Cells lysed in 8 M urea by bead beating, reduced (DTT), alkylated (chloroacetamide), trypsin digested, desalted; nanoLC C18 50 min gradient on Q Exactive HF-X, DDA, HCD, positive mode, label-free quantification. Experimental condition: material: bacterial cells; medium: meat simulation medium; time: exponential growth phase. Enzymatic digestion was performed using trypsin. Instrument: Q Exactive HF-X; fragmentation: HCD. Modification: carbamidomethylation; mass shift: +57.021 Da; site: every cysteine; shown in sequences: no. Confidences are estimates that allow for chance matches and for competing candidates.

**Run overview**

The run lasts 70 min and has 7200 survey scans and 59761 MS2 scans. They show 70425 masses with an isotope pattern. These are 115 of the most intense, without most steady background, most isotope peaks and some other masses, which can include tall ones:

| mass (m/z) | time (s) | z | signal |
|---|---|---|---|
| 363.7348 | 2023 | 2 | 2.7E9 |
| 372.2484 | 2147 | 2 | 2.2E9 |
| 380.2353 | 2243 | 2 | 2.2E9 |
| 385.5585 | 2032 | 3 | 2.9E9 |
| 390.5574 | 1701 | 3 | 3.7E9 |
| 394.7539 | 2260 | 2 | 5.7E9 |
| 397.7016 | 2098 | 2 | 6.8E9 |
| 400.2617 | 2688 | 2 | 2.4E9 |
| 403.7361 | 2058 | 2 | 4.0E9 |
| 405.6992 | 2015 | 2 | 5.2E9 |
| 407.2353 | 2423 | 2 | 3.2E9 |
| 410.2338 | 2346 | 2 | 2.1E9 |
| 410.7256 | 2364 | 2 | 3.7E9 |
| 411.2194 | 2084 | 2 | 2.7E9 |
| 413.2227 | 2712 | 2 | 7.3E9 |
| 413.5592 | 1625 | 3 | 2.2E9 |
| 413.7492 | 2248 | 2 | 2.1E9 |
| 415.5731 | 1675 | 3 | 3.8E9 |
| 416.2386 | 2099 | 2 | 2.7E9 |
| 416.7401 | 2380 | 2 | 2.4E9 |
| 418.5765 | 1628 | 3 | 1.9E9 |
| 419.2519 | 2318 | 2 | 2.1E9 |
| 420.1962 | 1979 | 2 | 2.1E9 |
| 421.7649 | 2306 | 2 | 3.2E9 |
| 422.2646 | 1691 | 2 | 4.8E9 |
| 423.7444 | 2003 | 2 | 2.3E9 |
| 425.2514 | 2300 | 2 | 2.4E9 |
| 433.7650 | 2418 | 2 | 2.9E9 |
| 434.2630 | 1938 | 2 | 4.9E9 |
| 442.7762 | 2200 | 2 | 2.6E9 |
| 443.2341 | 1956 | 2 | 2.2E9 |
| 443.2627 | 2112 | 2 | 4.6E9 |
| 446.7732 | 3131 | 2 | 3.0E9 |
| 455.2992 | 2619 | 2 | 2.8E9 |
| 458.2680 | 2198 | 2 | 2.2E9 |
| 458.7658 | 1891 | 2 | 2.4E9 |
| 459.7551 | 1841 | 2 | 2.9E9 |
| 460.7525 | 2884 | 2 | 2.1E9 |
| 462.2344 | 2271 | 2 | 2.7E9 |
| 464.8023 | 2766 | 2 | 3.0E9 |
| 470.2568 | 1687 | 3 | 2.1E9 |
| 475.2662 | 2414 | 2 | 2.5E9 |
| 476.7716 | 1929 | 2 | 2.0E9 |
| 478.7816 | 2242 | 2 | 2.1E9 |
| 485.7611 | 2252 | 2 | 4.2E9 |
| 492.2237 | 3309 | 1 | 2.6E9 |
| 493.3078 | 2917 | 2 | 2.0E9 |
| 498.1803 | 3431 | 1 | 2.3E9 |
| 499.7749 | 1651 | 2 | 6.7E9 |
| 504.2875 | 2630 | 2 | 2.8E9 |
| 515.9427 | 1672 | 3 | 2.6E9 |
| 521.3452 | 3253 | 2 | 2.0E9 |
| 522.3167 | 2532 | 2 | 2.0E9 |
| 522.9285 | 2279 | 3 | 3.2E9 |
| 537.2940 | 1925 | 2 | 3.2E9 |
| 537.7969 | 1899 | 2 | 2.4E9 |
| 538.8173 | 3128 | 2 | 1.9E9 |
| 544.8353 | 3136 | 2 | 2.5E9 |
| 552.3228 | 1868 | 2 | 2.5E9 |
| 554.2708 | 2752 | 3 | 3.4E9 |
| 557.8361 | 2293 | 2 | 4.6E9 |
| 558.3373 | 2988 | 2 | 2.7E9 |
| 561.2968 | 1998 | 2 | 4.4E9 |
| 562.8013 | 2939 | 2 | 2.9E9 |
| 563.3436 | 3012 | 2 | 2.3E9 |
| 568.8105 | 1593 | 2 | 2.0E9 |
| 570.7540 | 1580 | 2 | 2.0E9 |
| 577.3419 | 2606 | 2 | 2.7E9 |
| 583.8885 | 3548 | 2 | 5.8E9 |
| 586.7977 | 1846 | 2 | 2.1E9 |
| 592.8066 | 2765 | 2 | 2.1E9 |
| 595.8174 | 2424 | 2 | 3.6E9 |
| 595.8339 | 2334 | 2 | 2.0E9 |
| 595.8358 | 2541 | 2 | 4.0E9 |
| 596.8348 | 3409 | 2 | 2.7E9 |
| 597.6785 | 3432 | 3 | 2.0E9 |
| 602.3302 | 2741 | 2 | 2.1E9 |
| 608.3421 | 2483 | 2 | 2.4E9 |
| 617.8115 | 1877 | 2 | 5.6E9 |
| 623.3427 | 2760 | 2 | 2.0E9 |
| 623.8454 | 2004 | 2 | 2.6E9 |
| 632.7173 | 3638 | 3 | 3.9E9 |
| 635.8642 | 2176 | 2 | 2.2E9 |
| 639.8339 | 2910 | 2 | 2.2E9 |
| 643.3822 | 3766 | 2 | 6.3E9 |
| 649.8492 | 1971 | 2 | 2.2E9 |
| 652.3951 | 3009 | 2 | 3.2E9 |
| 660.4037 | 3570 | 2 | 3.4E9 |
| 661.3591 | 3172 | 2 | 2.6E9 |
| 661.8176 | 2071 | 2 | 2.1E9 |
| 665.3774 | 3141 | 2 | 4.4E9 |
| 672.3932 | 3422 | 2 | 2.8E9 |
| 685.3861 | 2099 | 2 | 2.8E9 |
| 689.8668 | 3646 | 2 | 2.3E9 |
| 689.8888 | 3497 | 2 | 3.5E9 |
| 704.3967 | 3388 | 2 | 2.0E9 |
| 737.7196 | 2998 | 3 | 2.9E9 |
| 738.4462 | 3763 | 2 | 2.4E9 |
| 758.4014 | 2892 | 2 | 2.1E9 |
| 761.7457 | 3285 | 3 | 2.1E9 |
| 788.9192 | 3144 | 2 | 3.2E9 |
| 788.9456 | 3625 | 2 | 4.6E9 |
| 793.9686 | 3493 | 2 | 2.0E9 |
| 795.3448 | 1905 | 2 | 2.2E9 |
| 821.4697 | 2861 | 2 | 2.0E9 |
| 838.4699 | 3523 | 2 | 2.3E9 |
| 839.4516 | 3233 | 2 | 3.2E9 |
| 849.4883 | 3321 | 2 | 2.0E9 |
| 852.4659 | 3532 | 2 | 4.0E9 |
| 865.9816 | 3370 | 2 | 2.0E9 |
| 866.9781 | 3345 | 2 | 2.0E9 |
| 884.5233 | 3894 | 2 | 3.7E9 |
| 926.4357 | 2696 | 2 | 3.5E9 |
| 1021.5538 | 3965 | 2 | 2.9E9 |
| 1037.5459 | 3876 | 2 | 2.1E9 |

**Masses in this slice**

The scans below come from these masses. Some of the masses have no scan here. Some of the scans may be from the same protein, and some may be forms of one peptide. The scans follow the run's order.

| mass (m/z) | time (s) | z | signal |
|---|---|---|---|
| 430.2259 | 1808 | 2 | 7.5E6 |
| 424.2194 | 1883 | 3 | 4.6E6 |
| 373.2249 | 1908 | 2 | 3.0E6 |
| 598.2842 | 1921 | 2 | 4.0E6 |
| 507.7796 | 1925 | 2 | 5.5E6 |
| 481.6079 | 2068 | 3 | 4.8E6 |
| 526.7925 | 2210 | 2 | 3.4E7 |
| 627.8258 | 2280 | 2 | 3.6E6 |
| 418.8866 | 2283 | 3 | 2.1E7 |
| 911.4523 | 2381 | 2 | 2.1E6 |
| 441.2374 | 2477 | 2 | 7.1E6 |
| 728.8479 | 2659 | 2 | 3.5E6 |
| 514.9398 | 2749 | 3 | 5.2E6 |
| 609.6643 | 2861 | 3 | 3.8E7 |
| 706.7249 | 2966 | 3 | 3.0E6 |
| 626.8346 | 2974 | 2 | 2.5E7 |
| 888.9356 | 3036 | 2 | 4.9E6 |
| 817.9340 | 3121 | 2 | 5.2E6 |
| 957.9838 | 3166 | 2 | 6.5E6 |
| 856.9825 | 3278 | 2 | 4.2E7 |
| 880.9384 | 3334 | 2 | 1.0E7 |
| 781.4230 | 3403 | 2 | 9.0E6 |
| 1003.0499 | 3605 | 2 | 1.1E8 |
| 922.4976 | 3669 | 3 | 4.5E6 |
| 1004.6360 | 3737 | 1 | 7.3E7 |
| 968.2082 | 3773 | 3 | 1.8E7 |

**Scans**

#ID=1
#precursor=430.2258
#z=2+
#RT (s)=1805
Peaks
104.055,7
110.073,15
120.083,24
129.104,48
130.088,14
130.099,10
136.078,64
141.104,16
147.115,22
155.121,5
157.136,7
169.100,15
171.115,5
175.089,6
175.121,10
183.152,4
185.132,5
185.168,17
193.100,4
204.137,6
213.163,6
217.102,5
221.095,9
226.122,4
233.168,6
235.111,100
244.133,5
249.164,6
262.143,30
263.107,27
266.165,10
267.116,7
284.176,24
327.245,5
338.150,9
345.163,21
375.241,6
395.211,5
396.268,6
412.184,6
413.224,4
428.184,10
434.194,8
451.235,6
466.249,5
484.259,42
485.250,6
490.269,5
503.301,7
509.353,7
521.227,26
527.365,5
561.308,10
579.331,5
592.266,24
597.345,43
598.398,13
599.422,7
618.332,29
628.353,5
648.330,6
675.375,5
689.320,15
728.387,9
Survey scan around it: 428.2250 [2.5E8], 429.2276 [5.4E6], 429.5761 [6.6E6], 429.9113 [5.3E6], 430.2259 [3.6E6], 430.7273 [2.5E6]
What it could be: {"DFIAEHK": "95%"}
Ion assignments: 110.073 Imm-H; 120.083 Imm-F; 129.104 y1-18; 130.088 y1-17; 147.115 y1; 235.111 a2; 263.107 b2; 266.165 y2-18; 284.176 y2; 338.150 int(AEH); 395.211 y3-18; 413.224 y3; 451.235 int(IAEH); 466.249 y4-18; 484.259 y4; 579.331 y5-18; 597.345 y5

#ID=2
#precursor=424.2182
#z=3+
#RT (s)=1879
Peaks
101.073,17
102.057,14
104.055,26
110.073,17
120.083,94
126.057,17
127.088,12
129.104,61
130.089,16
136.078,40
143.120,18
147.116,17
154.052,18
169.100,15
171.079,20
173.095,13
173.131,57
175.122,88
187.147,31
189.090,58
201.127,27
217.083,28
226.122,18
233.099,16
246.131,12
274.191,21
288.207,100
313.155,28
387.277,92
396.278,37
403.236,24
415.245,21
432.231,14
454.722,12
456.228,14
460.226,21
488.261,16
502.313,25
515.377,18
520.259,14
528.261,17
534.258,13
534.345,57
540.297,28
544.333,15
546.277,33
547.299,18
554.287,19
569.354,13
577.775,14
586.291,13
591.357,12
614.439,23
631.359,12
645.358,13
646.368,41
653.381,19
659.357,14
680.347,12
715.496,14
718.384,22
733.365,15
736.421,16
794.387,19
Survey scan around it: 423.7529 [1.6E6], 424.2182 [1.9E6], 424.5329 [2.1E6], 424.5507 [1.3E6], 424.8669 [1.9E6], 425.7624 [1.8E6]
What it could be: {"VNEQM(+15.99)LHDLR": "99%"}
Ion assignments: 101.073 Imm-Q; 102.057 Imm-E; 104.055 Imm-M; 110.073 Imm-H; 175.122 y1; 288.207 y2; 403.236 y3; 456.228 y7-17(2+); 520.259 y8-18(2+); 540.297 y4; 554.287 y9-64(2+); 577.775 y9-17(2+); 586.291 y9(2+); 653.381 y5; 736.421 y6-64

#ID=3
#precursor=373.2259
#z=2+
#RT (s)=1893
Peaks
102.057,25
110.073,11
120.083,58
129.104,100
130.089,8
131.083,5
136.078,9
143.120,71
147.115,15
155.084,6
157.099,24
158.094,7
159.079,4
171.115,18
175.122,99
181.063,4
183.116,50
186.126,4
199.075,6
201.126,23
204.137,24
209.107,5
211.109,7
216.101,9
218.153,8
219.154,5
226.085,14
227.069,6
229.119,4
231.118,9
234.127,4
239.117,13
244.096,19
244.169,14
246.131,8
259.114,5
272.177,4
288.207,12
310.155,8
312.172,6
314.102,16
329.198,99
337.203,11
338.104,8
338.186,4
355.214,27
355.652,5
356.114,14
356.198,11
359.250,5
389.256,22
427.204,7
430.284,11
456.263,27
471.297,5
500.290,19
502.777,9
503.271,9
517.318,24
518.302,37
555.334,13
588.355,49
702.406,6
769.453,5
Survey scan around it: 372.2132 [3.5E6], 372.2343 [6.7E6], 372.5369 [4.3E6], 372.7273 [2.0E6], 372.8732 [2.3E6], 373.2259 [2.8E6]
What it could be: no reliable match

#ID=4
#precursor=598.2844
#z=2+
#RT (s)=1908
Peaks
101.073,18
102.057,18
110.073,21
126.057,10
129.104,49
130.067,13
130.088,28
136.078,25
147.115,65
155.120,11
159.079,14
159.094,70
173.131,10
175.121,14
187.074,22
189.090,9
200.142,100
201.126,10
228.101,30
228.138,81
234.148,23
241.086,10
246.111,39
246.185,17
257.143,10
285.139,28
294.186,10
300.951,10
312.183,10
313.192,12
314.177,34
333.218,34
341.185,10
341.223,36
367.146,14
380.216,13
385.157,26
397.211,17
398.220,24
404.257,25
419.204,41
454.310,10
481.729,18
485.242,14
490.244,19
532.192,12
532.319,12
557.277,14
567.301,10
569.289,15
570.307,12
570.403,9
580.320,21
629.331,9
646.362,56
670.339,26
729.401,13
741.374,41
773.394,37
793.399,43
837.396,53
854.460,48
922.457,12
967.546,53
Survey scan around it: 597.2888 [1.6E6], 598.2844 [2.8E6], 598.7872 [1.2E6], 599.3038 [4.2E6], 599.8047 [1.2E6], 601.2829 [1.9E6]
What it could be: {"ESWM(+15.99)NQASVK": "99%"}
Ion assignments: 101.073 Imm-Q; 102.057 a1; 129.104 y1-18; 130.088 y1-17; 147.115 y1; 159.094 Imm-W; 189.090 a2; 246.185 y2; 333.218 y3; 385.157 b3-18; 404.257 y4; 481.729 y8-17(2+); 490.244 y8(2+); 532.192 b4-18; 532.319 y5; 629.331 y6-17; 646.362 y6; 729.401 y7-64; 793.399 y7

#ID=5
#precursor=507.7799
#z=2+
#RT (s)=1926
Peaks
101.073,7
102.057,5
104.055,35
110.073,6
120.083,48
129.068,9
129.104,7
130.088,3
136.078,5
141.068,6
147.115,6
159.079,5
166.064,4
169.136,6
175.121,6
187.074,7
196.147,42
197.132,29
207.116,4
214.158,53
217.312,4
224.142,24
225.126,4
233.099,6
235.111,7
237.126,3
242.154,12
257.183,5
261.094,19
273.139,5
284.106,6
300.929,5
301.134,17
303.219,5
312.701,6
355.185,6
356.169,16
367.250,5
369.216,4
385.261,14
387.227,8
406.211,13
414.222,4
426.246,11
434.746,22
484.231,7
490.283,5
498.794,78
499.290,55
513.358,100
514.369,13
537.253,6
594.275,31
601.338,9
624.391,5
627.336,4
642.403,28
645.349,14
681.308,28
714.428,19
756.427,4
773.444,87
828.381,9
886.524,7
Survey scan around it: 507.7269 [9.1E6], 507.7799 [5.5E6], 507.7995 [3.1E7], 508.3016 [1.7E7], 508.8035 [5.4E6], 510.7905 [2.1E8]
What it could be: {"YHLVETPR": "90%"}
Ion assignments: 102.057 Imm-E; 110.073 Imm-H; 136.078 Imm-Y; 175.121 y1; 273.139 a2; 301.134 b2; 414.222 b3; 426.246 y7(2+); 601.338 y5; 714.428 y6
Probable second peptide in the scan: QIMEPLRK [z=2] - 147.115 y1; 242.154 b2; 303.219 y2; 513.358 y4; 642.403 y5; 773.444 y6; 886.524 y7

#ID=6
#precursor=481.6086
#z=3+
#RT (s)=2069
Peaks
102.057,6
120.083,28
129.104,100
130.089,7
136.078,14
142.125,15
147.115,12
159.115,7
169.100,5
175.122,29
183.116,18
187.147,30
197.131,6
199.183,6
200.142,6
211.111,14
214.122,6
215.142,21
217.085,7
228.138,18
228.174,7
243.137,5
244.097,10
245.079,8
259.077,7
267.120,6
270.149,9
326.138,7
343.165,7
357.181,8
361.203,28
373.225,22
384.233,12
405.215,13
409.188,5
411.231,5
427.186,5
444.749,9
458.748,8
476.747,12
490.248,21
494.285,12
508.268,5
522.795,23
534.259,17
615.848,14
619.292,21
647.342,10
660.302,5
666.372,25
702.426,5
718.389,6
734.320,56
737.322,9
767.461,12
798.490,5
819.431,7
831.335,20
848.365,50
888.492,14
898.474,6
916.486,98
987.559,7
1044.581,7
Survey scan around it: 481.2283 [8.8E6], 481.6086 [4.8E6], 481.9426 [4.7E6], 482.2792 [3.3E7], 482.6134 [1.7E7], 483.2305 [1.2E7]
What it could be: {"VNELVGEGKIEGAK": "90%"}
Ion assignments: 102.057 Imm-E; 129.104 y1-18; 130.089 y1-17; 147.115 y1; 200.142 y2-18; 214.122 b2; 326.138 b3-17; 343.165 b3; 444.749 y9(2+); 494.285 y10(2+); 702.426 y7; 888.492 y9; 987.559 y10
Probable second peptide in the scan: ITSVKPTALETER [z=3] - 175.122 y1; 215.142 b2; 405.215 y3; 534.259 y4; 647.342 y5; 819.431 y7; 916.486 y8; 1044.581 y9

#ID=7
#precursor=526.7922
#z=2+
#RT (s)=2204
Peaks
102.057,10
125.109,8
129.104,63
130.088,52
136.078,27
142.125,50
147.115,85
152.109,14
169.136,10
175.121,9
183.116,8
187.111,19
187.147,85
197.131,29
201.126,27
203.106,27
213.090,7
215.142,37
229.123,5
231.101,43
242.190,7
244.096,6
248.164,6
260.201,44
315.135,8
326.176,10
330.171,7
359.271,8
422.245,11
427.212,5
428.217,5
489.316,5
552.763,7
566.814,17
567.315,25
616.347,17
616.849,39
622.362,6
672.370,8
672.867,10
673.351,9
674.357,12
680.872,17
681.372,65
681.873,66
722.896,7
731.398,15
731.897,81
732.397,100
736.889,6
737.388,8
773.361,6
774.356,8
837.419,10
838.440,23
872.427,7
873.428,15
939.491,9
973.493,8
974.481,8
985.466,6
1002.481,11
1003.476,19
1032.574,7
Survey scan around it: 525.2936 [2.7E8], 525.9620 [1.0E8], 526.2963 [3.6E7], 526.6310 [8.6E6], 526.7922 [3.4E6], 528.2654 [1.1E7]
What it could be: {"LTSETVFQK": "99%"}
Ion assignments: 102.057 Imm-E; 129.104 y1-18; 130.088 y1-17; 147.115 y1; 187.147 a2; 197.131 b2-18; 215.142 b2; 330.171 int(ETV); 422.245 y3; 622.362 y5; 838.440 y7; 939.491 y8

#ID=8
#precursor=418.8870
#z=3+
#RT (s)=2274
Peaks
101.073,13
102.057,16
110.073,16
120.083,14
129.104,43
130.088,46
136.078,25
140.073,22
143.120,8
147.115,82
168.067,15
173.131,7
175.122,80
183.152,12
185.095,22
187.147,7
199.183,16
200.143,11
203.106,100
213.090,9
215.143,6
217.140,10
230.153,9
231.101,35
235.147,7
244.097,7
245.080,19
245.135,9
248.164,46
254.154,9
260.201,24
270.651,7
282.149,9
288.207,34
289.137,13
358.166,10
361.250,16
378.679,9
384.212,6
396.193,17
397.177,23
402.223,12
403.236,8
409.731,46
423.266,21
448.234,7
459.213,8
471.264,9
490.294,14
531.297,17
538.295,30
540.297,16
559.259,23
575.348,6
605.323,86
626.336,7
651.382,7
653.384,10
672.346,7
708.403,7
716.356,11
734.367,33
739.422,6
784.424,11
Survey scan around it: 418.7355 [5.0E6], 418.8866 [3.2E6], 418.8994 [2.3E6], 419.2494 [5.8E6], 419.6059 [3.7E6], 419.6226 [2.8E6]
Compared with scan 2, this peptide measures about 15.99 Da lighter. Recurring here: scan 2's y1, y2, y3, y4 and y5.
What it could be: {"VNEQMLHDLR": "90%", "IFYPEDIETK": "5%"}
Ion assignments, taking the likeliest candidate: 101.073 Imm-Q; 102.057 Imm-E; 110.073 Imm-H; 175.122 y1; 270.651 y4(2+); 288.207 y2; 403.236 y3; 448.234 y7-17(2+); 540.297 y4; 653.384 y5; 784.424 y6

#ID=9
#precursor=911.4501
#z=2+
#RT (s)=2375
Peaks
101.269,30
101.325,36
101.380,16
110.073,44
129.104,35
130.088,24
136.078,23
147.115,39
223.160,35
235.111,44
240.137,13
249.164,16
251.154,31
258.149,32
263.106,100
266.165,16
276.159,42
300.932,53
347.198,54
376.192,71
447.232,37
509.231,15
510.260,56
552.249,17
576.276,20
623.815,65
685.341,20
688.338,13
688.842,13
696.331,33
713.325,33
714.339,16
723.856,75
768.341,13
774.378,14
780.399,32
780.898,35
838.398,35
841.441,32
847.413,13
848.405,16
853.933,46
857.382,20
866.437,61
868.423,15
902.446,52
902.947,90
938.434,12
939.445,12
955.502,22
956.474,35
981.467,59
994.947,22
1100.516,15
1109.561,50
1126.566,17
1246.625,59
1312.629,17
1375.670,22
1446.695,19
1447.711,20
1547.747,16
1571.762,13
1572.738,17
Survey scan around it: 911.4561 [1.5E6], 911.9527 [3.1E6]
Against scan 1, the neutral mass is about 962.45 Da heavier. Shared peaks include scan 1's b2 and y1. Moved by the same mass: scan 1's y2 to 1246.625 (y11 here), y3 to 1375.670 (y12 here), y4 to 1446.695 (y13 here).
What it could be: {"DFIAEHKDGLGEYAEK": "99%"}
Ion assignments: 110.073 Imm-H; 129.104 y1-18; 130.088 y1-17; 136.078 Imm-Y; 147.115 y1; 235.111 a2; 258.149 y2-18; 263.106 b2; 266.165 int(HK); 276.159 y2; 347.198 y3; 376.192 b3; 447.232 b4; 510.260 y4; 576.276 b5; 623.815 y11(2+); 688.338 y12(2+); 688.842 y12(2+)+i; 696.331 y6; 723.856 y13(2+); 780.399 y14(2+); 780.898 y14(2+)+i; 838.398 b15(2+); 853.933 y15(2+); 866.437 y8; 902.446 prec-18(2+); 902.947 prec-18(2+)+i; 981.467 y9; 1109.561 y10; 1126.566 b10; 1246.625 y11; 1312.629 b12; 1375.670 y12; 1446.695 y13; 1447.711 y13+i

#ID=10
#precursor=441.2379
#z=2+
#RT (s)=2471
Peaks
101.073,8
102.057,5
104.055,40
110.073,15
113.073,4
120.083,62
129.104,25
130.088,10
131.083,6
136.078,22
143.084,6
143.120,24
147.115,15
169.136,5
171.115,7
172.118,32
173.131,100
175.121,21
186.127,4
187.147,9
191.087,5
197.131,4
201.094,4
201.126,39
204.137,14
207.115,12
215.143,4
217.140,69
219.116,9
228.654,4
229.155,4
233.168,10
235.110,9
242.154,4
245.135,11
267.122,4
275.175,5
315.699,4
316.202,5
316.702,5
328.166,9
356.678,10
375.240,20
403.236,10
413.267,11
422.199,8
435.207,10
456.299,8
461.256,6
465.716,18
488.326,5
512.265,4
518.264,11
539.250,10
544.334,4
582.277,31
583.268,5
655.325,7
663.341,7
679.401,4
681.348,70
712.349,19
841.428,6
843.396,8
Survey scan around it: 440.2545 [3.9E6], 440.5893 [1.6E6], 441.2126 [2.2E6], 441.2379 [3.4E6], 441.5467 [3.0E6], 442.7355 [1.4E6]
What it could be: {"TVVFMER": "98%"}
Ion assignments: 102.057 Imm-E; 104.055 Imm-M; 120.083 Imm-F; 173.131 a2; 175.121 y1; 201.126 b2; 435.207 y3; 582.277 y4; 663.341 y5-18; 681.348 y5
Probable second peptide in the scan: MLFSMGHDGAAGK [z=3] - 147.115 y1; 204.137 y2; 245.135 b2; 275.175 y3; 403.236 y5; 518.264 y6; 655.325 y7; 712.349 y8

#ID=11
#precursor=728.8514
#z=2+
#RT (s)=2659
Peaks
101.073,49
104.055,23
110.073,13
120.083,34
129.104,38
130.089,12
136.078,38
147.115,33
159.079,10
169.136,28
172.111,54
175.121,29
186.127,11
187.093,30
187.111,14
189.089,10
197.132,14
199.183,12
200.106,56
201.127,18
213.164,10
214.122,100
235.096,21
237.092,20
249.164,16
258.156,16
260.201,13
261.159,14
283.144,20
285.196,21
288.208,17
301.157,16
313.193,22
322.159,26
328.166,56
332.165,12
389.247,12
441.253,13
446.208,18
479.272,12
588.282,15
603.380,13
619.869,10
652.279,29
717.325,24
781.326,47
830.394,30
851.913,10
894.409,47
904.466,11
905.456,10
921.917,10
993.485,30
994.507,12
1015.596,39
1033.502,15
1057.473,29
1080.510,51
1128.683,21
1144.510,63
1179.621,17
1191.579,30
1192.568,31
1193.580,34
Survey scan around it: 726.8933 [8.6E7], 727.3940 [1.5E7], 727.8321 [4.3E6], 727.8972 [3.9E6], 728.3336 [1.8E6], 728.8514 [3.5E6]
What it could be: {"GGVVSYLETNDM(+15.99)R": "99%"}
Ion assignments: 104.055 Imm-M; 136.078 Imm-Y; 175.121 y1; 186.127 a3; 214.122 b3; 285.196 a4; 313.193 b4; 322.159 y2; 588.282 y5-64; 652.279 y5; 717.325 y6-64; 781.326 y6; 894.409 y7; 1057.473 y8; 1080.510 y9-64; 1144.510 y9

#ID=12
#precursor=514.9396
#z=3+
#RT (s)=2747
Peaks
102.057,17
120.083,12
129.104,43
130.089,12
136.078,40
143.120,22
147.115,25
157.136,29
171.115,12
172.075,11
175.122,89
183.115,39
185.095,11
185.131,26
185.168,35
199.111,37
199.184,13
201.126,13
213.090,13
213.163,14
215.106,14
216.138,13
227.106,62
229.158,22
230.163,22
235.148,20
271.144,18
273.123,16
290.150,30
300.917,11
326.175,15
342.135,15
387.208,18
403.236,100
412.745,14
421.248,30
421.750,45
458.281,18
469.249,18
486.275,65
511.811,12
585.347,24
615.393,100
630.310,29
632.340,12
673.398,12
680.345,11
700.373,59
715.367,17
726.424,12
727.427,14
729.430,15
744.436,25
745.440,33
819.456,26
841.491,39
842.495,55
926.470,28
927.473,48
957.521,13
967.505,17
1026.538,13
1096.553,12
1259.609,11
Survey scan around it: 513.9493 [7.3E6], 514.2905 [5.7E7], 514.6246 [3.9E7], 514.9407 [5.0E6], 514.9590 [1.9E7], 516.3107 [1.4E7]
What it could be: {"IAVYEGDKLMFEK": "90%"}
Ion assignments: 102.057 Imm-E; 120.083 Imm-F; 129.104 y1-18; 130.089 y1-17; 136.078 Imm-Y; 147.115 y1; 157.136 a2; 185.131 b2; 486.275 b9-18(2+); 630.310 y10(2+); 715.367 y12(2+); 967.505 y8; 1096.553 y9; 1259.609 y10
Probable second peptide in the scan: SKGNVVDPEVLIDR [z=3] - 175.122 y1; 216.138 b2; 290.150 y2; 403.236 y3; 585.347 b6; 615.393 y5; 700.373 b7; 744.436 y6; 841.491 y7; 926.470 b9

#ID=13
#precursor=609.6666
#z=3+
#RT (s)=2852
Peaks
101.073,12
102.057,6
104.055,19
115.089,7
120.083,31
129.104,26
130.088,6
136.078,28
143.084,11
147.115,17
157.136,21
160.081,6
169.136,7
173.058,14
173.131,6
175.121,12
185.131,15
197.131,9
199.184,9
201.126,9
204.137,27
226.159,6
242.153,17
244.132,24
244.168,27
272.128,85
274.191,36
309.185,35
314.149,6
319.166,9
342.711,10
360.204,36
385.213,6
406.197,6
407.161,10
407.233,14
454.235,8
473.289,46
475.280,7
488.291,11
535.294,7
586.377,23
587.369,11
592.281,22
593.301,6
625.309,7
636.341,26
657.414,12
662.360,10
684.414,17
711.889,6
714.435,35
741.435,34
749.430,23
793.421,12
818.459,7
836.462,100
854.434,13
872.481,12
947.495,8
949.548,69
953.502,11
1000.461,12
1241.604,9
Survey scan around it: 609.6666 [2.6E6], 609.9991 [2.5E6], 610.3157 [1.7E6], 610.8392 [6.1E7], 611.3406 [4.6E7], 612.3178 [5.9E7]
What it could be: {"GALYGEHASNLGALIANR": "99%"}
Ion assignments: 101.073 a2; 102.057 Imm-E; 136.078 Imm-Y; 175.121 y1; 242.153 b3; 360.204 y3; 473.289 y4; 586.377 y5; 657.414 y6; 711.889 y14(2+); 714.435 y7; 793.421 y15(2+); 1000.461 b10; 1241.604 b13
Probable second peptide in the scan: MTVGHVTQVMGPVVDVR [z=3] - 274.191 y2; 488.291 y4; 684.414 y6; 741.435 y7; 854.434 b8; 872.481 y8; 953.502 b9

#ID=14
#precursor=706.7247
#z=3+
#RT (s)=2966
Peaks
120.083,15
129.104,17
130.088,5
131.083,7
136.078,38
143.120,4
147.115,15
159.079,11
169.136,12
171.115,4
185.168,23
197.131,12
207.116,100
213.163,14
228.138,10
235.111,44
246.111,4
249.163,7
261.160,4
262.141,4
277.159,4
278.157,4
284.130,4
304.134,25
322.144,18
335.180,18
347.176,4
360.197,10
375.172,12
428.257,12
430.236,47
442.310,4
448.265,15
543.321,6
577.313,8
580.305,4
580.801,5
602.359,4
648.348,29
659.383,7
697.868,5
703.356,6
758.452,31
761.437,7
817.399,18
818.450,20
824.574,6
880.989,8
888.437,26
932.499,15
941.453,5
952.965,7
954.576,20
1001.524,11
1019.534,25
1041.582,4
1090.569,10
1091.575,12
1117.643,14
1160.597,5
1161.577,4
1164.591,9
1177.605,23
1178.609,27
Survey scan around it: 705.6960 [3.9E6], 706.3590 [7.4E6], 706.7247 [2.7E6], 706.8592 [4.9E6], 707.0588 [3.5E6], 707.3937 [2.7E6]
What it could be: {"KISTTAGVPVYIANCLPADK": "99%"}
Ion assignments: 129.104 y1-18; 130.088 y1-17; 136.078 Imm-Y; 147.115 y1; 228.138 int(AGV); 262.141 y2; 284.130 int(PAD); 360.197 int(PVY); 428.257 b9(2+); 430.236 y4; 543.321 y5; 602.359 b6; 659.383 b7; 703.356 y6; 758.452 b8; 817.399 y7; 888.437 y8; 954.576 b10; 1001.524 y9; 1117.643 b11; 1164.591 y10

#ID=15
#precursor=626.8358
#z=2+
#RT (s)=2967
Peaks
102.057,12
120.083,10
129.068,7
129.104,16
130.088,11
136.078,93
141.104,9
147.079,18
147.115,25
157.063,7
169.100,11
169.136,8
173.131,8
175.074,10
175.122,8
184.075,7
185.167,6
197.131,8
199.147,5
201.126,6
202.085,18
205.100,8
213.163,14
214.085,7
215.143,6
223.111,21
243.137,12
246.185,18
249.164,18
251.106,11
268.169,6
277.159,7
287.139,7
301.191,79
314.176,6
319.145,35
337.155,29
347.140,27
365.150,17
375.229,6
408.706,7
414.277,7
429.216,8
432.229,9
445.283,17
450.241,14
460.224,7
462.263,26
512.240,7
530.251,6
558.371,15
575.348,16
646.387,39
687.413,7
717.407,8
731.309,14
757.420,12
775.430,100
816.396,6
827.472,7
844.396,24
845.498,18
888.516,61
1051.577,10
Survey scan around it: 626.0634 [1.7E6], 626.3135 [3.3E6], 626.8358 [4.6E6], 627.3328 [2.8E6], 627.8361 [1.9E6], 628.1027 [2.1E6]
What it could be: {"GGSYIEALSEVK": "99%"}
Ion assignments: 102.057 Imm-E; 129.104 y1-18; 130.088 y1-17; 136.078 Imm-Y; 147.115 y1; 173.131 int(LS-28); 184.075 b3-18; 201.126 int(LS); 202.085 b3; 215.143 int(IE-28); 223.111 int(SY-28); 243.137 int(IE); 246.185 y2; 249.164 int(YI-28); 251.106 int(SY); 277.159 int(YI); 314.176 int(IEA); 337.155 a4; 347.140 b4-18; 365.150 b4; 375.229 y3; 460.224 b5-18; 462.263 y4; 575.348 y5; 646.387 y6; 757.420 y7-18; 775.430 y7; 888.516 y8; 1051.577 y9

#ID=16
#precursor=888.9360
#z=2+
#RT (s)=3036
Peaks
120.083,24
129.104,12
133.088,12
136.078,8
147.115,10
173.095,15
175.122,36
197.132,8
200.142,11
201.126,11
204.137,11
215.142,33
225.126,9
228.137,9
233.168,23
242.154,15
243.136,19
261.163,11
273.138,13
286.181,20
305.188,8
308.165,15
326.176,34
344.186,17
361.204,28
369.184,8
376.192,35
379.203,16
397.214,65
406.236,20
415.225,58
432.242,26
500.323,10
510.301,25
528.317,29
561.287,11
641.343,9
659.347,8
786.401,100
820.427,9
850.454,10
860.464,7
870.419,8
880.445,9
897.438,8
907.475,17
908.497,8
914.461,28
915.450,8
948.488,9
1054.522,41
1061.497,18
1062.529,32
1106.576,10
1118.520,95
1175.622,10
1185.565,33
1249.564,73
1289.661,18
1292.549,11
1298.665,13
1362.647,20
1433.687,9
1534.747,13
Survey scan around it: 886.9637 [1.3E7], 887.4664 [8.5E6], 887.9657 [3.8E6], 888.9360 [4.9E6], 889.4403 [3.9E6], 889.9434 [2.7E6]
What it could be: {"EITALMGM(+15.99)QPQEAWR": "99%"}
Ion assignments: 173.095 int(TA); 175.122 y1; 215.142 a2; 225.126 b2-18; 243.136 b2; 286.181 int(ITA); 326.176 b3-18; 344.186 b3; 361.204 y2; 397.214 b4-18; 415.225 b4; 432.242 y3; 510.301 b5-18; 561.287 y4; 641.343 b6-18; 659.347 b6; 786.401 y6; 897.438 y7-17; 914.461 y7; 1054.522 y9-64; 1061.497 y8; 1118.520 y9; 1185.565 y10-64; 1249.564 y10; 1362.647 y11; 1433.687 y12; 1534.747 y13
Probable second peptide in the scan: FIDINLNQNSNVTTGK [z=2] - 147.115 y1; 204.137 y2; 261.163 b2; 305.188 y3; 376.192 b3; 406.236 y4; 820.427 y8; 948.488 y9; 1062.529 y10; 1175.622 y11; 1289.661 y12

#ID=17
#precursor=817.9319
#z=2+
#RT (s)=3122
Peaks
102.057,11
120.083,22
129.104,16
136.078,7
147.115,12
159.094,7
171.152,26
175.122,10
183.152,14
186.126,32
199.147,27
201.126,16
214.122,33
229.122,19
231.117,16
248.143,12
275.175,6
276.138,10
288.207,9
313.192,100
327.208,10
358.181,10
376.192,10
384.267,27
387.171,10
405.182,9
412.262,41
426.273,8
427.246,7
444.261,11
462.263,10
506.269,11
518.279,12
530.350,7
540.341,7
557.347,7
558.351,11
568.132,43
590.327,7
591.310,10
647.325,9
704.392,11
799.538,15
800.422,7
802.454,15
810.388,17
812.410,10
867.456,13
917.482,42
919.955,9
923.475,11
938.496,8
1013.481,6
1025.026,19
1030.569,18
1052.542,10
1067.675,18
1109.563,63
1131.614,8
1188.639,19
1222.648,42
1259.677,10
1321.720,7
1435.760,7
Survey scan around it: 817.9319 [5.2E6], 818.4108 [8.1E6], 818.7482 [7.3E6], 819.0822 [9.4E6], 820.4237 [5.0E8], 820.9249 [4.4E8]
What it could be: {"EVFAGTLN(+0.98)GSGAIEIR": "99%"}
Ion assignments: 102.057 a1; 120.083 Imm-F; 175.122 y1; 201.126 a2; 229.122 b2; 276.138 int(FAG); 288.207 y2; 358.181 b3-18; 376.192 b3; 802.454 y8; 917.482 y9; 1030.569 y10; 1131.614 y11; 1188.639 y12; 1259.677 y13

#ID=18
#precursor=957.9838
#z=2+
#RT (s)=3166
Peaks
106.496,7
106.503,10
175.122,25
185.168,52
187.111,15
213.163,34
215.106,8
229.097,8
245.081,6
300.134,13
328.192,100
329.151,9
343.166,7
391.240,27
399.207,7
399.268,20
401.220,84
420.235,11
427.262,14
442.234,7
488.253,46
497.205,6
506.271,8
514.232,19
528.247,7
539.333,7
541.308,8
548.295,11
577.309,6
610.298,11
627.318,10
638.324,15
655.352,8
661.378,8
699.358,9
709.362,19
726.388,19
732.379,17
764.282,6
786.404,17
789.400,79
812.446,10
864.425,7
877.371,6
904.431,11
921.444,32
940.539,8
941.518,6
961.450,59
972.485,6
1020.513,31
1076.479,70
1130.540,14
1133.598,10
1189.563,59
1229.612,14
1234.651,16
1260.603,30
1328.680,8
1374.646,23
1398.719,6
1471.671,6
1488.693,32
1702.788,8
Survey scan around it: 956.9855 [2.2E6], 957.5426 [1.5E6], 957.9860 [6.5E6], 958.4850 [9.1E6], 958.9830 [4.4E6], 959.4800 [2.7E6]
What it could be: {"VIDVNNALDGDGPFSPER": "90%"}
Ion assignments: 175.122 y1; 185.168 a2; 187.111 int(DV-28); 213.163 b2; 215.106 int(DV); 229.097 int(NN); 300.134 int(NNA); 328.192 b3; 329.151 int(DVN); 399.207 int(VNNA); 399.268 a4; 401.220 y3; 427.262 b4; 442.234 int(IDVN); 488.253 y4; 541.308 b5; 638.324 b6-17; 655.352 b6; 709.362 b7-17; 726.388 b7; 732.379 y6; 789.400 y7; 904.431 y8; 961.450 y9; 1076.479 y10; 1189.563 y11; 1260.603 y12; 1374.646 y13; 1471.671 y14-17; 1488.693 y14; 1702.788 y16
Probable second peptide in the scan: GDDETYTIVGSAEADPFK [z=2] - 391.240 y3; 506.271 y4; 577.309 y5; 864.425 y8; 921.444 y9; 1020.513 y10; 1133.598 y11; 1234.651 y12

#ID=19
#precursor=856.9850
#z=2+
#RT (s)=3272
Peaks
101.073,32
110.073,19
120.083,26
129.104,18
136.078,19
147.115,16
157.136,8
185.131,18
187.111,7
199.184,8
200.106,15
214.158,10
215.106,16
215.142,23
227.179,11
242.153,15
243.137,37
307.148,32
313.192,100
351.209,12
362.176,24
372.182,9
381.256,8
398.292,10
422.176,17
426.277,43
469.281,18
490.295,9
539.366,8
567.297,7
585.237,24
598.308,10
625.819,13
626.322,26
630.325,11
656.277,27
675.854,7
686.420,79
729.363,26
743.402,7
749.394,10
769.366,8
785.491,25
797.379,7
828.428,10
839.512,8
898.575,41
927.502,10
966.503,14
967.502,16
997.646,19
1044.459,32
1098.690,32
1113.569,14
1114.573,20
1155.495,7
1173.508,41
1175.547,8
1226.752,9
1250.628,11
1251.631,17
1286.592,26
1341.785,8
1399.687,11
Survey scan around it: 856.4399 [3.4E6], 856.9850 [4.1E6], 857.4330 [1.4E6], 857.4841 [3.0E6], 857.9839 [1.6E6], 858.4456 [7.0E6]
What it could be: {"IEEDGATVLVPVTELK": "99%"}
Ion assignments: 129.104 y1-18; 147.115 y1; 215.142 a2; 243.137 b2; 372.182 b3; 490.295 y4; 686.420 y6; 785.491 y7; 797.379 b8-18; 898.575 y8; 997.646 y9; 1098.690 y10; 1226.752 y12; 1341.785 y13

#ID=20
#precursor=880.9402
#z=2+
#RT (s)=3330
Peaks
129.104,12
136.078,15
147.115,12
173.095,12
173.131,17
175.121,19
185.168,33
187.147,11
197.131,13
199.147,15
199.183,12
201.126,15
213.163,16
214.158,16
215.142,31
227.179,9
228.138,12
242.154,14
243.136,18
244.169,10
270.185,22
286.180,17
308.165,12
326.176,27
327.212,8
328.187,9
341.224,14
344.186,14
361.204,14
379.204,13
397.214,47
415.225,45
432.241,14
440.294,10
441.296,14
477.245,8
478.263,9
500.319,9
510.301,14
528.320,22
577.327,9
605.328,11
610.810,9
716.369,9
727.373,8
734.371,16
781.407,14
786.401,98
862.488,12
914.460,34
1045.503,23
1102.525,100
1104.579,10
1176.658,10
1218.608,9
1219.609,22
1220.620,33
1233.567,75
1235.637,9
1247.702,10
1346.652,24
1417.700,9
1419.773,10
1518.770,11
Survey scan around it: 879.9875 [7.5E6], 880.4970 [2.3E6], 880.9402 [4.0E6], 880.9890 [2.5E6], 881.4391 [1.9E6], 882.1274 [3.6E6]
Against scan 16, the neutral mass is about 15.99 Da lighter. The peaks in common include scan 16's b2, b3, b4, y1, y2, y3, y6 and y7. Moved by the same mass: scan 16's y8 to 1045.503, y9 to 1102.525, y10 to 1233.567, y11 to 1346.652, y12 to 1417.700.
What it could be: {"EITALMGMQPQEAWR": "99%"}
Ion assignments: 173.095 int(TA); 175.121 y1; 215.142 a2; 243.136 b2; 286.180 int(ITA); 326.176 b3-18; 344.186 b3; 361.204 y2; 397.214 b4-18; 415.225 b4; 432.241 y3; 510.301 b5-18; 716.369 b7; 786.401 y6; 914.460 y7; 1045.503 y8; 1102.525 y9; 1233.567 y10; 1346.652 y11; 1417.700 y12

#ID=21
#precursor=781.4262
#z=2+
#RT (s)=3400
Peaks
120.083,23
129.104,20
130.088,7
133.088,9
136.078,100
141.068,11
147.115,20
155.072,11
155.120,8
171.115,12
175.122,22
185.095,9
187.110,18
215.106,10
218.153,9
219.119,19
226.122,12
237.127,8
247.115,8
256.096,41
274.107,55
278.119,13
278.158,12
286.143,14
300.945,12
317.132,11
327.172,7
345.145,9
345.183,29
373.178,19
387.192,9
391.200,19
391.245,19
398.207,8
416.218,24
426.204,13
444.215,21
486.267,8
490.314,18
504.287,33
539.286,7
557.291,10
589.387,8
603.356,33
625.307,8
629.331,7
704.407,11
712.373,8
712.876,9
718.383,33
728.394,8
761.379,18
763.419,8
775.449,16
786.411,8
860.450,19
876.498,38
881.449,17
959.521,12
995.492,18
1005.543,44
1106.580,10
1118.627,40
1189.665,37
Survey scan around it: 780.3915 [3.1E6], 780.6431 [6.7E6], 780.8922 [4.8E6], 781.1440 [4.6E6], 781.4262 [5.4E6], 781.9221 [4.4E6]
What it could be: {"GTDVALETADVVLMK": "99%"}
Ion assignments: 129.104 y1-18; 130.088 y1-17; 141.068 b2-18; 147.115 y1; 256.096 b3-18; 274.107 b3; 278.158 y2; 286.143 int(DVA); 345.183 a4; 373.178 b4; 387.192 int(TDVA); 391.245 y3; 416.218 a5; 426.204 b5-18; 444.215 b5; 490.314 y4; 539.286 b6-18; 589.387 y5; 704.407 y6; 775.449 y7; 876.498 y8; 1005.543 y9; 1118.627 y10; 1189.665 y11

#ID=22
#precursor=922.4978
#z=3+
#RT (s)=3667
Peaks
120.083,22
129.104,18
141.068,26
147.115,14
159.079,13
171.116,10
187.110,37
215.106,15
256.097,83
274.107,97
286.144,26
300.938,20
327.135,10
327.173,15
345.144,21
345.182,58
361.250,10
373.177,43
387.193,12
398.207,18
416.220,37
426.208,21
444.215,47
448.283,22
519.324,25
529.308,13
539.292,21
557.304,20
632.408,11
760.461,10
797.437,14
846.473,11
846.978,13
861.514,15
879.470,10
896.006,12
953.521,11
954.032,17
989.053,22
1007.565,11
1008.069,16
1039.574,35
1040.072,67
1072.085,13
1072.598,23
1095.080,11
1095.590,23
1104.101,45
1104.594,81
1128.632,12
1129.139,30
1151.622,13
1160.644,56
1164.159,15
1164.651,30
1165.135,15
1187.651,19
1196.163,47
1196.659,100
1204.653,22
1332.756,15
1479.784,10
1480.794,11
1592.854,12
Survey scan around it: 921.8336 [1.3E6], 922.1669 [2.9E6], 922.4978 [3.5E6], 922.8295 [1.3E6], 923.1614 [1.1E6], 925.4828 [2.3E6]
What it could be: {"GTDVALETADVVLM(+15.99)KDDLTQIASTIK via the M+2 peak": "99%"}
Ion assignments: 129.104 y1-18; 141.068 b2-18; 147.115 y1; 159.079 b2; 256.097 b3-18; 274.107 b3; 286.144 int(DVA); 345.182 a4; 361.250 y3; 373.177 b4; 387.193 int(TDVA); 416.220 a5; 426.208 b5-18; 444.215 b5; 448.283 y4; 519.324 y5; 529.308 a6; 539.292 b6-18; 557.304 b6; 632.408 y6; 760.461 y7; 846.473 y15(2+); 846.978 y15(2+)+i; 861.514 y8; 896.006 y16(2+); 953.521 y17(2+); 989.053 y18(2+); 1007.565 y19-64(2+); 1008.069 y19-64(2+)+i; 1039.574 y19(2+); 1040.072 y19(2+)+i; 1072.598 y10-17; 1095.080 y20-18(2+); 1095.590 y20-17(2+); 1104.101 y20(2+); 1104.594 y20(2+)+i; 1128.632 y21-64(2+); 1129.139 y21-64(2+)+i; 1151.622 y21-18(2+); 1160.644 y21(2+); 1164.159 y22-64(2+); 1164.651 y22-64(2+)+i; 1187.651 y11-17; 1196.163 y22(2+); 1196.659 y22(2+)+i; 1204.653 y11; 1332.756 y12; 1479.784 y13; 1480.794 y13+i; 1592.854 y14

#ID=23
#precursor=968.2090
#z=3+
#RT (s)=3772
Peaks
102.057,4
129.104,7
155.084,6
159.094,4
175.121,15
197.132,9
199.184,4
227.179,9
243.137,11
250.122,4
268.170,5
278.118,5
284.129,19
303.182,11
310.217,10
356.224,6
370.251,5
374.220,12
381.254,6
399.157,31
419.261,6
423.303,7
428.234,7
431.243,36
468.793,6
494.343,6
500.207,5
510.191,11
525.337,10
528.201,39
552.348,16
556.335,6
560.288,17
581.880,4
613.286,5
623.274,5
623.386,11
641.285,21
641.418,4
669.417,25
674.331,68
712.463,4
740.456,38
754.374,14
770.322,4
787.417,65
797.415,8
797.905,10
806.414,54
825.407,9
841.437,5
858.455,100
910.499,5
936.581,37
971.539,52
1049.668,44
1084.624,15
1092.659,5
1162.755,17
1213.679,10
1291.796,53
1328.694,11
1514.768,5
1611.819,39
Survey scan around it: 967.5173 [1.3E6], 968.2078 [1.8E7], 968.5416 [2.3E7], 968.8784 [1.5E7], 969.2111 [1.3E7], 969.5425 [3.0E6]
What it could be: {"KIQWIAPVILEPGEDELLALNEGAQR": "99%"}
Ion assignments: 102.057 Imm-E; 155.084 int(PG); 159.094 Imm-W; 175.121 y1; 197.132 int(PV); 199.184 int(IL-28); 227.179 int(IL); 243.137 int(LE); 268.170 int(APV); 284.129 int(EPG); 303.182 y2; 310.217 int(PVI); 356.224 int(ILE); 370.251 b3; 374.220 y3; 381.254 int(IAPV); 399.157 int(PGED); 419.261 b7(2+); 423.303 int(PVIL); 428.234 int(IQW); 431.243 y4; 468.793 b8(2+); 525.337 b9(2+); 528.201 int(PGEDE); 552.348 int(PVILE); 556.335 b4; 560.288 y5; 581.880 b10(2+); 641.285 int(PGEDEL); 641.418 a5; 669.417 b5; 674.331 y6; 712.463 a6; 740.456 b6; 787.417 y7; 797.415 y15-18(2+); 797.905 y15-17(2+); 806.414 y15(2+); 858.455 y8; 936.581 b8; 971.539 y9; 1049.668 b9; 1084.624 y10; 1162.755 b10; 1213.679 y11; 1291.796 b11; 1328.694 y12; 1514.768 y14; 1611.819 y15

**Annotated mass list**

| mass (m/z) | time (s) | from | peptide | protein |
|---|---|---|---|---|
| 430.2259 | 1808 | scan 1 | DFIAEHK | Isoleucyl-tRNA synthetase (A0A291KEF0) |
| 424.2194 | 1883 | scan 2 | VNEQM(+15.99)LHDLR | buk |
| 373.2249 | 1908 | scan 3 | unknown | - |
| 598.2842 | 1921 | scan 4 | ESWM(+15.99)NQASVK | cadA |
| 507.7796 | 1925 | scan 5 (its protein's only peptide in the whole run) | YHLVETPR | GIY-YIG domain-containing protein (A0A1D2KEK8) (rests on one peptide) |
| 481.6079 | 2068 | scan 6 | VNELVGEGKIEGAK | Isoleucyl-tRNA synthetase (A0A291KEF0) |
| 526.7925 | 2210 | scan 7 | LTSETVFQK | cadA |
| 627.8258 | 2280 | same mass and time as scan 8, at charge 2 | VNEQMLHDLR | buk |
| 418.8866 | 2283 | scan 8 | VNEQMLHDLR | buk |
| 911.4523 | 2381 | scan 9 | DFIAEHKDGLGEYAEK | Isoleucyl-tRNA synthetase (A0A291KEF0) |
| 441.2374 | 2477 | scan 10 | TVVFMER | cadA |
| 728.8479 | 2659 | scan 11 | GGVVSYLETNDM(+15.99)R | buk |
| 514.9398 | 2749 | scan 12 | IAVYEGDKLMFEK | buk |
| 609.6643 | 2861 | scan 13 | GALYGEHASNLGALIANR | buk |
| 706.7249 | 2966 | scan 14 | KISTTAGVPVYIANCLPADK | cadA |
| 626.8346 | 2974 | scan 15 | GGSYIEALSEVK | cadA |
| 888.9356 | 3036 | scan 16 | EITALMGM(+15.99)QPQEAWR | cadA |
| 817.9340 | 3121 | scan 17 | EVFAGTLN(+0.98)GSGAIEIR | cadA |
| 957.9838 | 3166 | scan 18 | VIDVNNALDGDGPFSPER | buk |
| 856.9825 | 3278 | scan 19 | IEEDGATVLVPVTELK | cadA |
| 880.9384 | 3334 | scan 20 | EITALMGMQPQEAWR | cadA |
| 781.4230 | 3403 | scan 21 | GTDVALETADVVLMK | cadA |
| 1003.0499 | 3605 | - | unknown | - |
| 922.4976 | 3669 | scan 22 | GTDVALETADVVLM(+15.99)KDDLTQIASTIK via the M+2 peak | cadA |
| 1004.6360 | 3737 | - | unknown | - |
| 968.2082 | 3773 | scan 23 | KIQWIAPVILEPGEDELLALNEGAQR | buk |

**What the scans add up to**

- Scans 1, 6 and 9: 3 peptides of Isoleucyl-tRNA synthetase (BTBSAS_30070, A0A291KEF0). These scans cover residues 10-39 of its 62 residues.
- Scans 2, 8, 11, 12, 13, 18 and 23: 6 peptides of Probable butyrate kinase (buk, A0A1D2L7A5). These scans cover residues 17-29, 89-116, 198-215, 246-258 and 319-344 of its 363 residues.
- Scans 4, 7, 10, 14, 15, 16, 17, 19, 20, 21 and 22: 10 peptides of Probable cadmium-transporting ATPase (cadA, A0A1D2K928). These scans cover residues 113-143, 188-203, 207-215, 307-318, 407-416, 432-438, 483-502 and 541-566 of its 626 residues.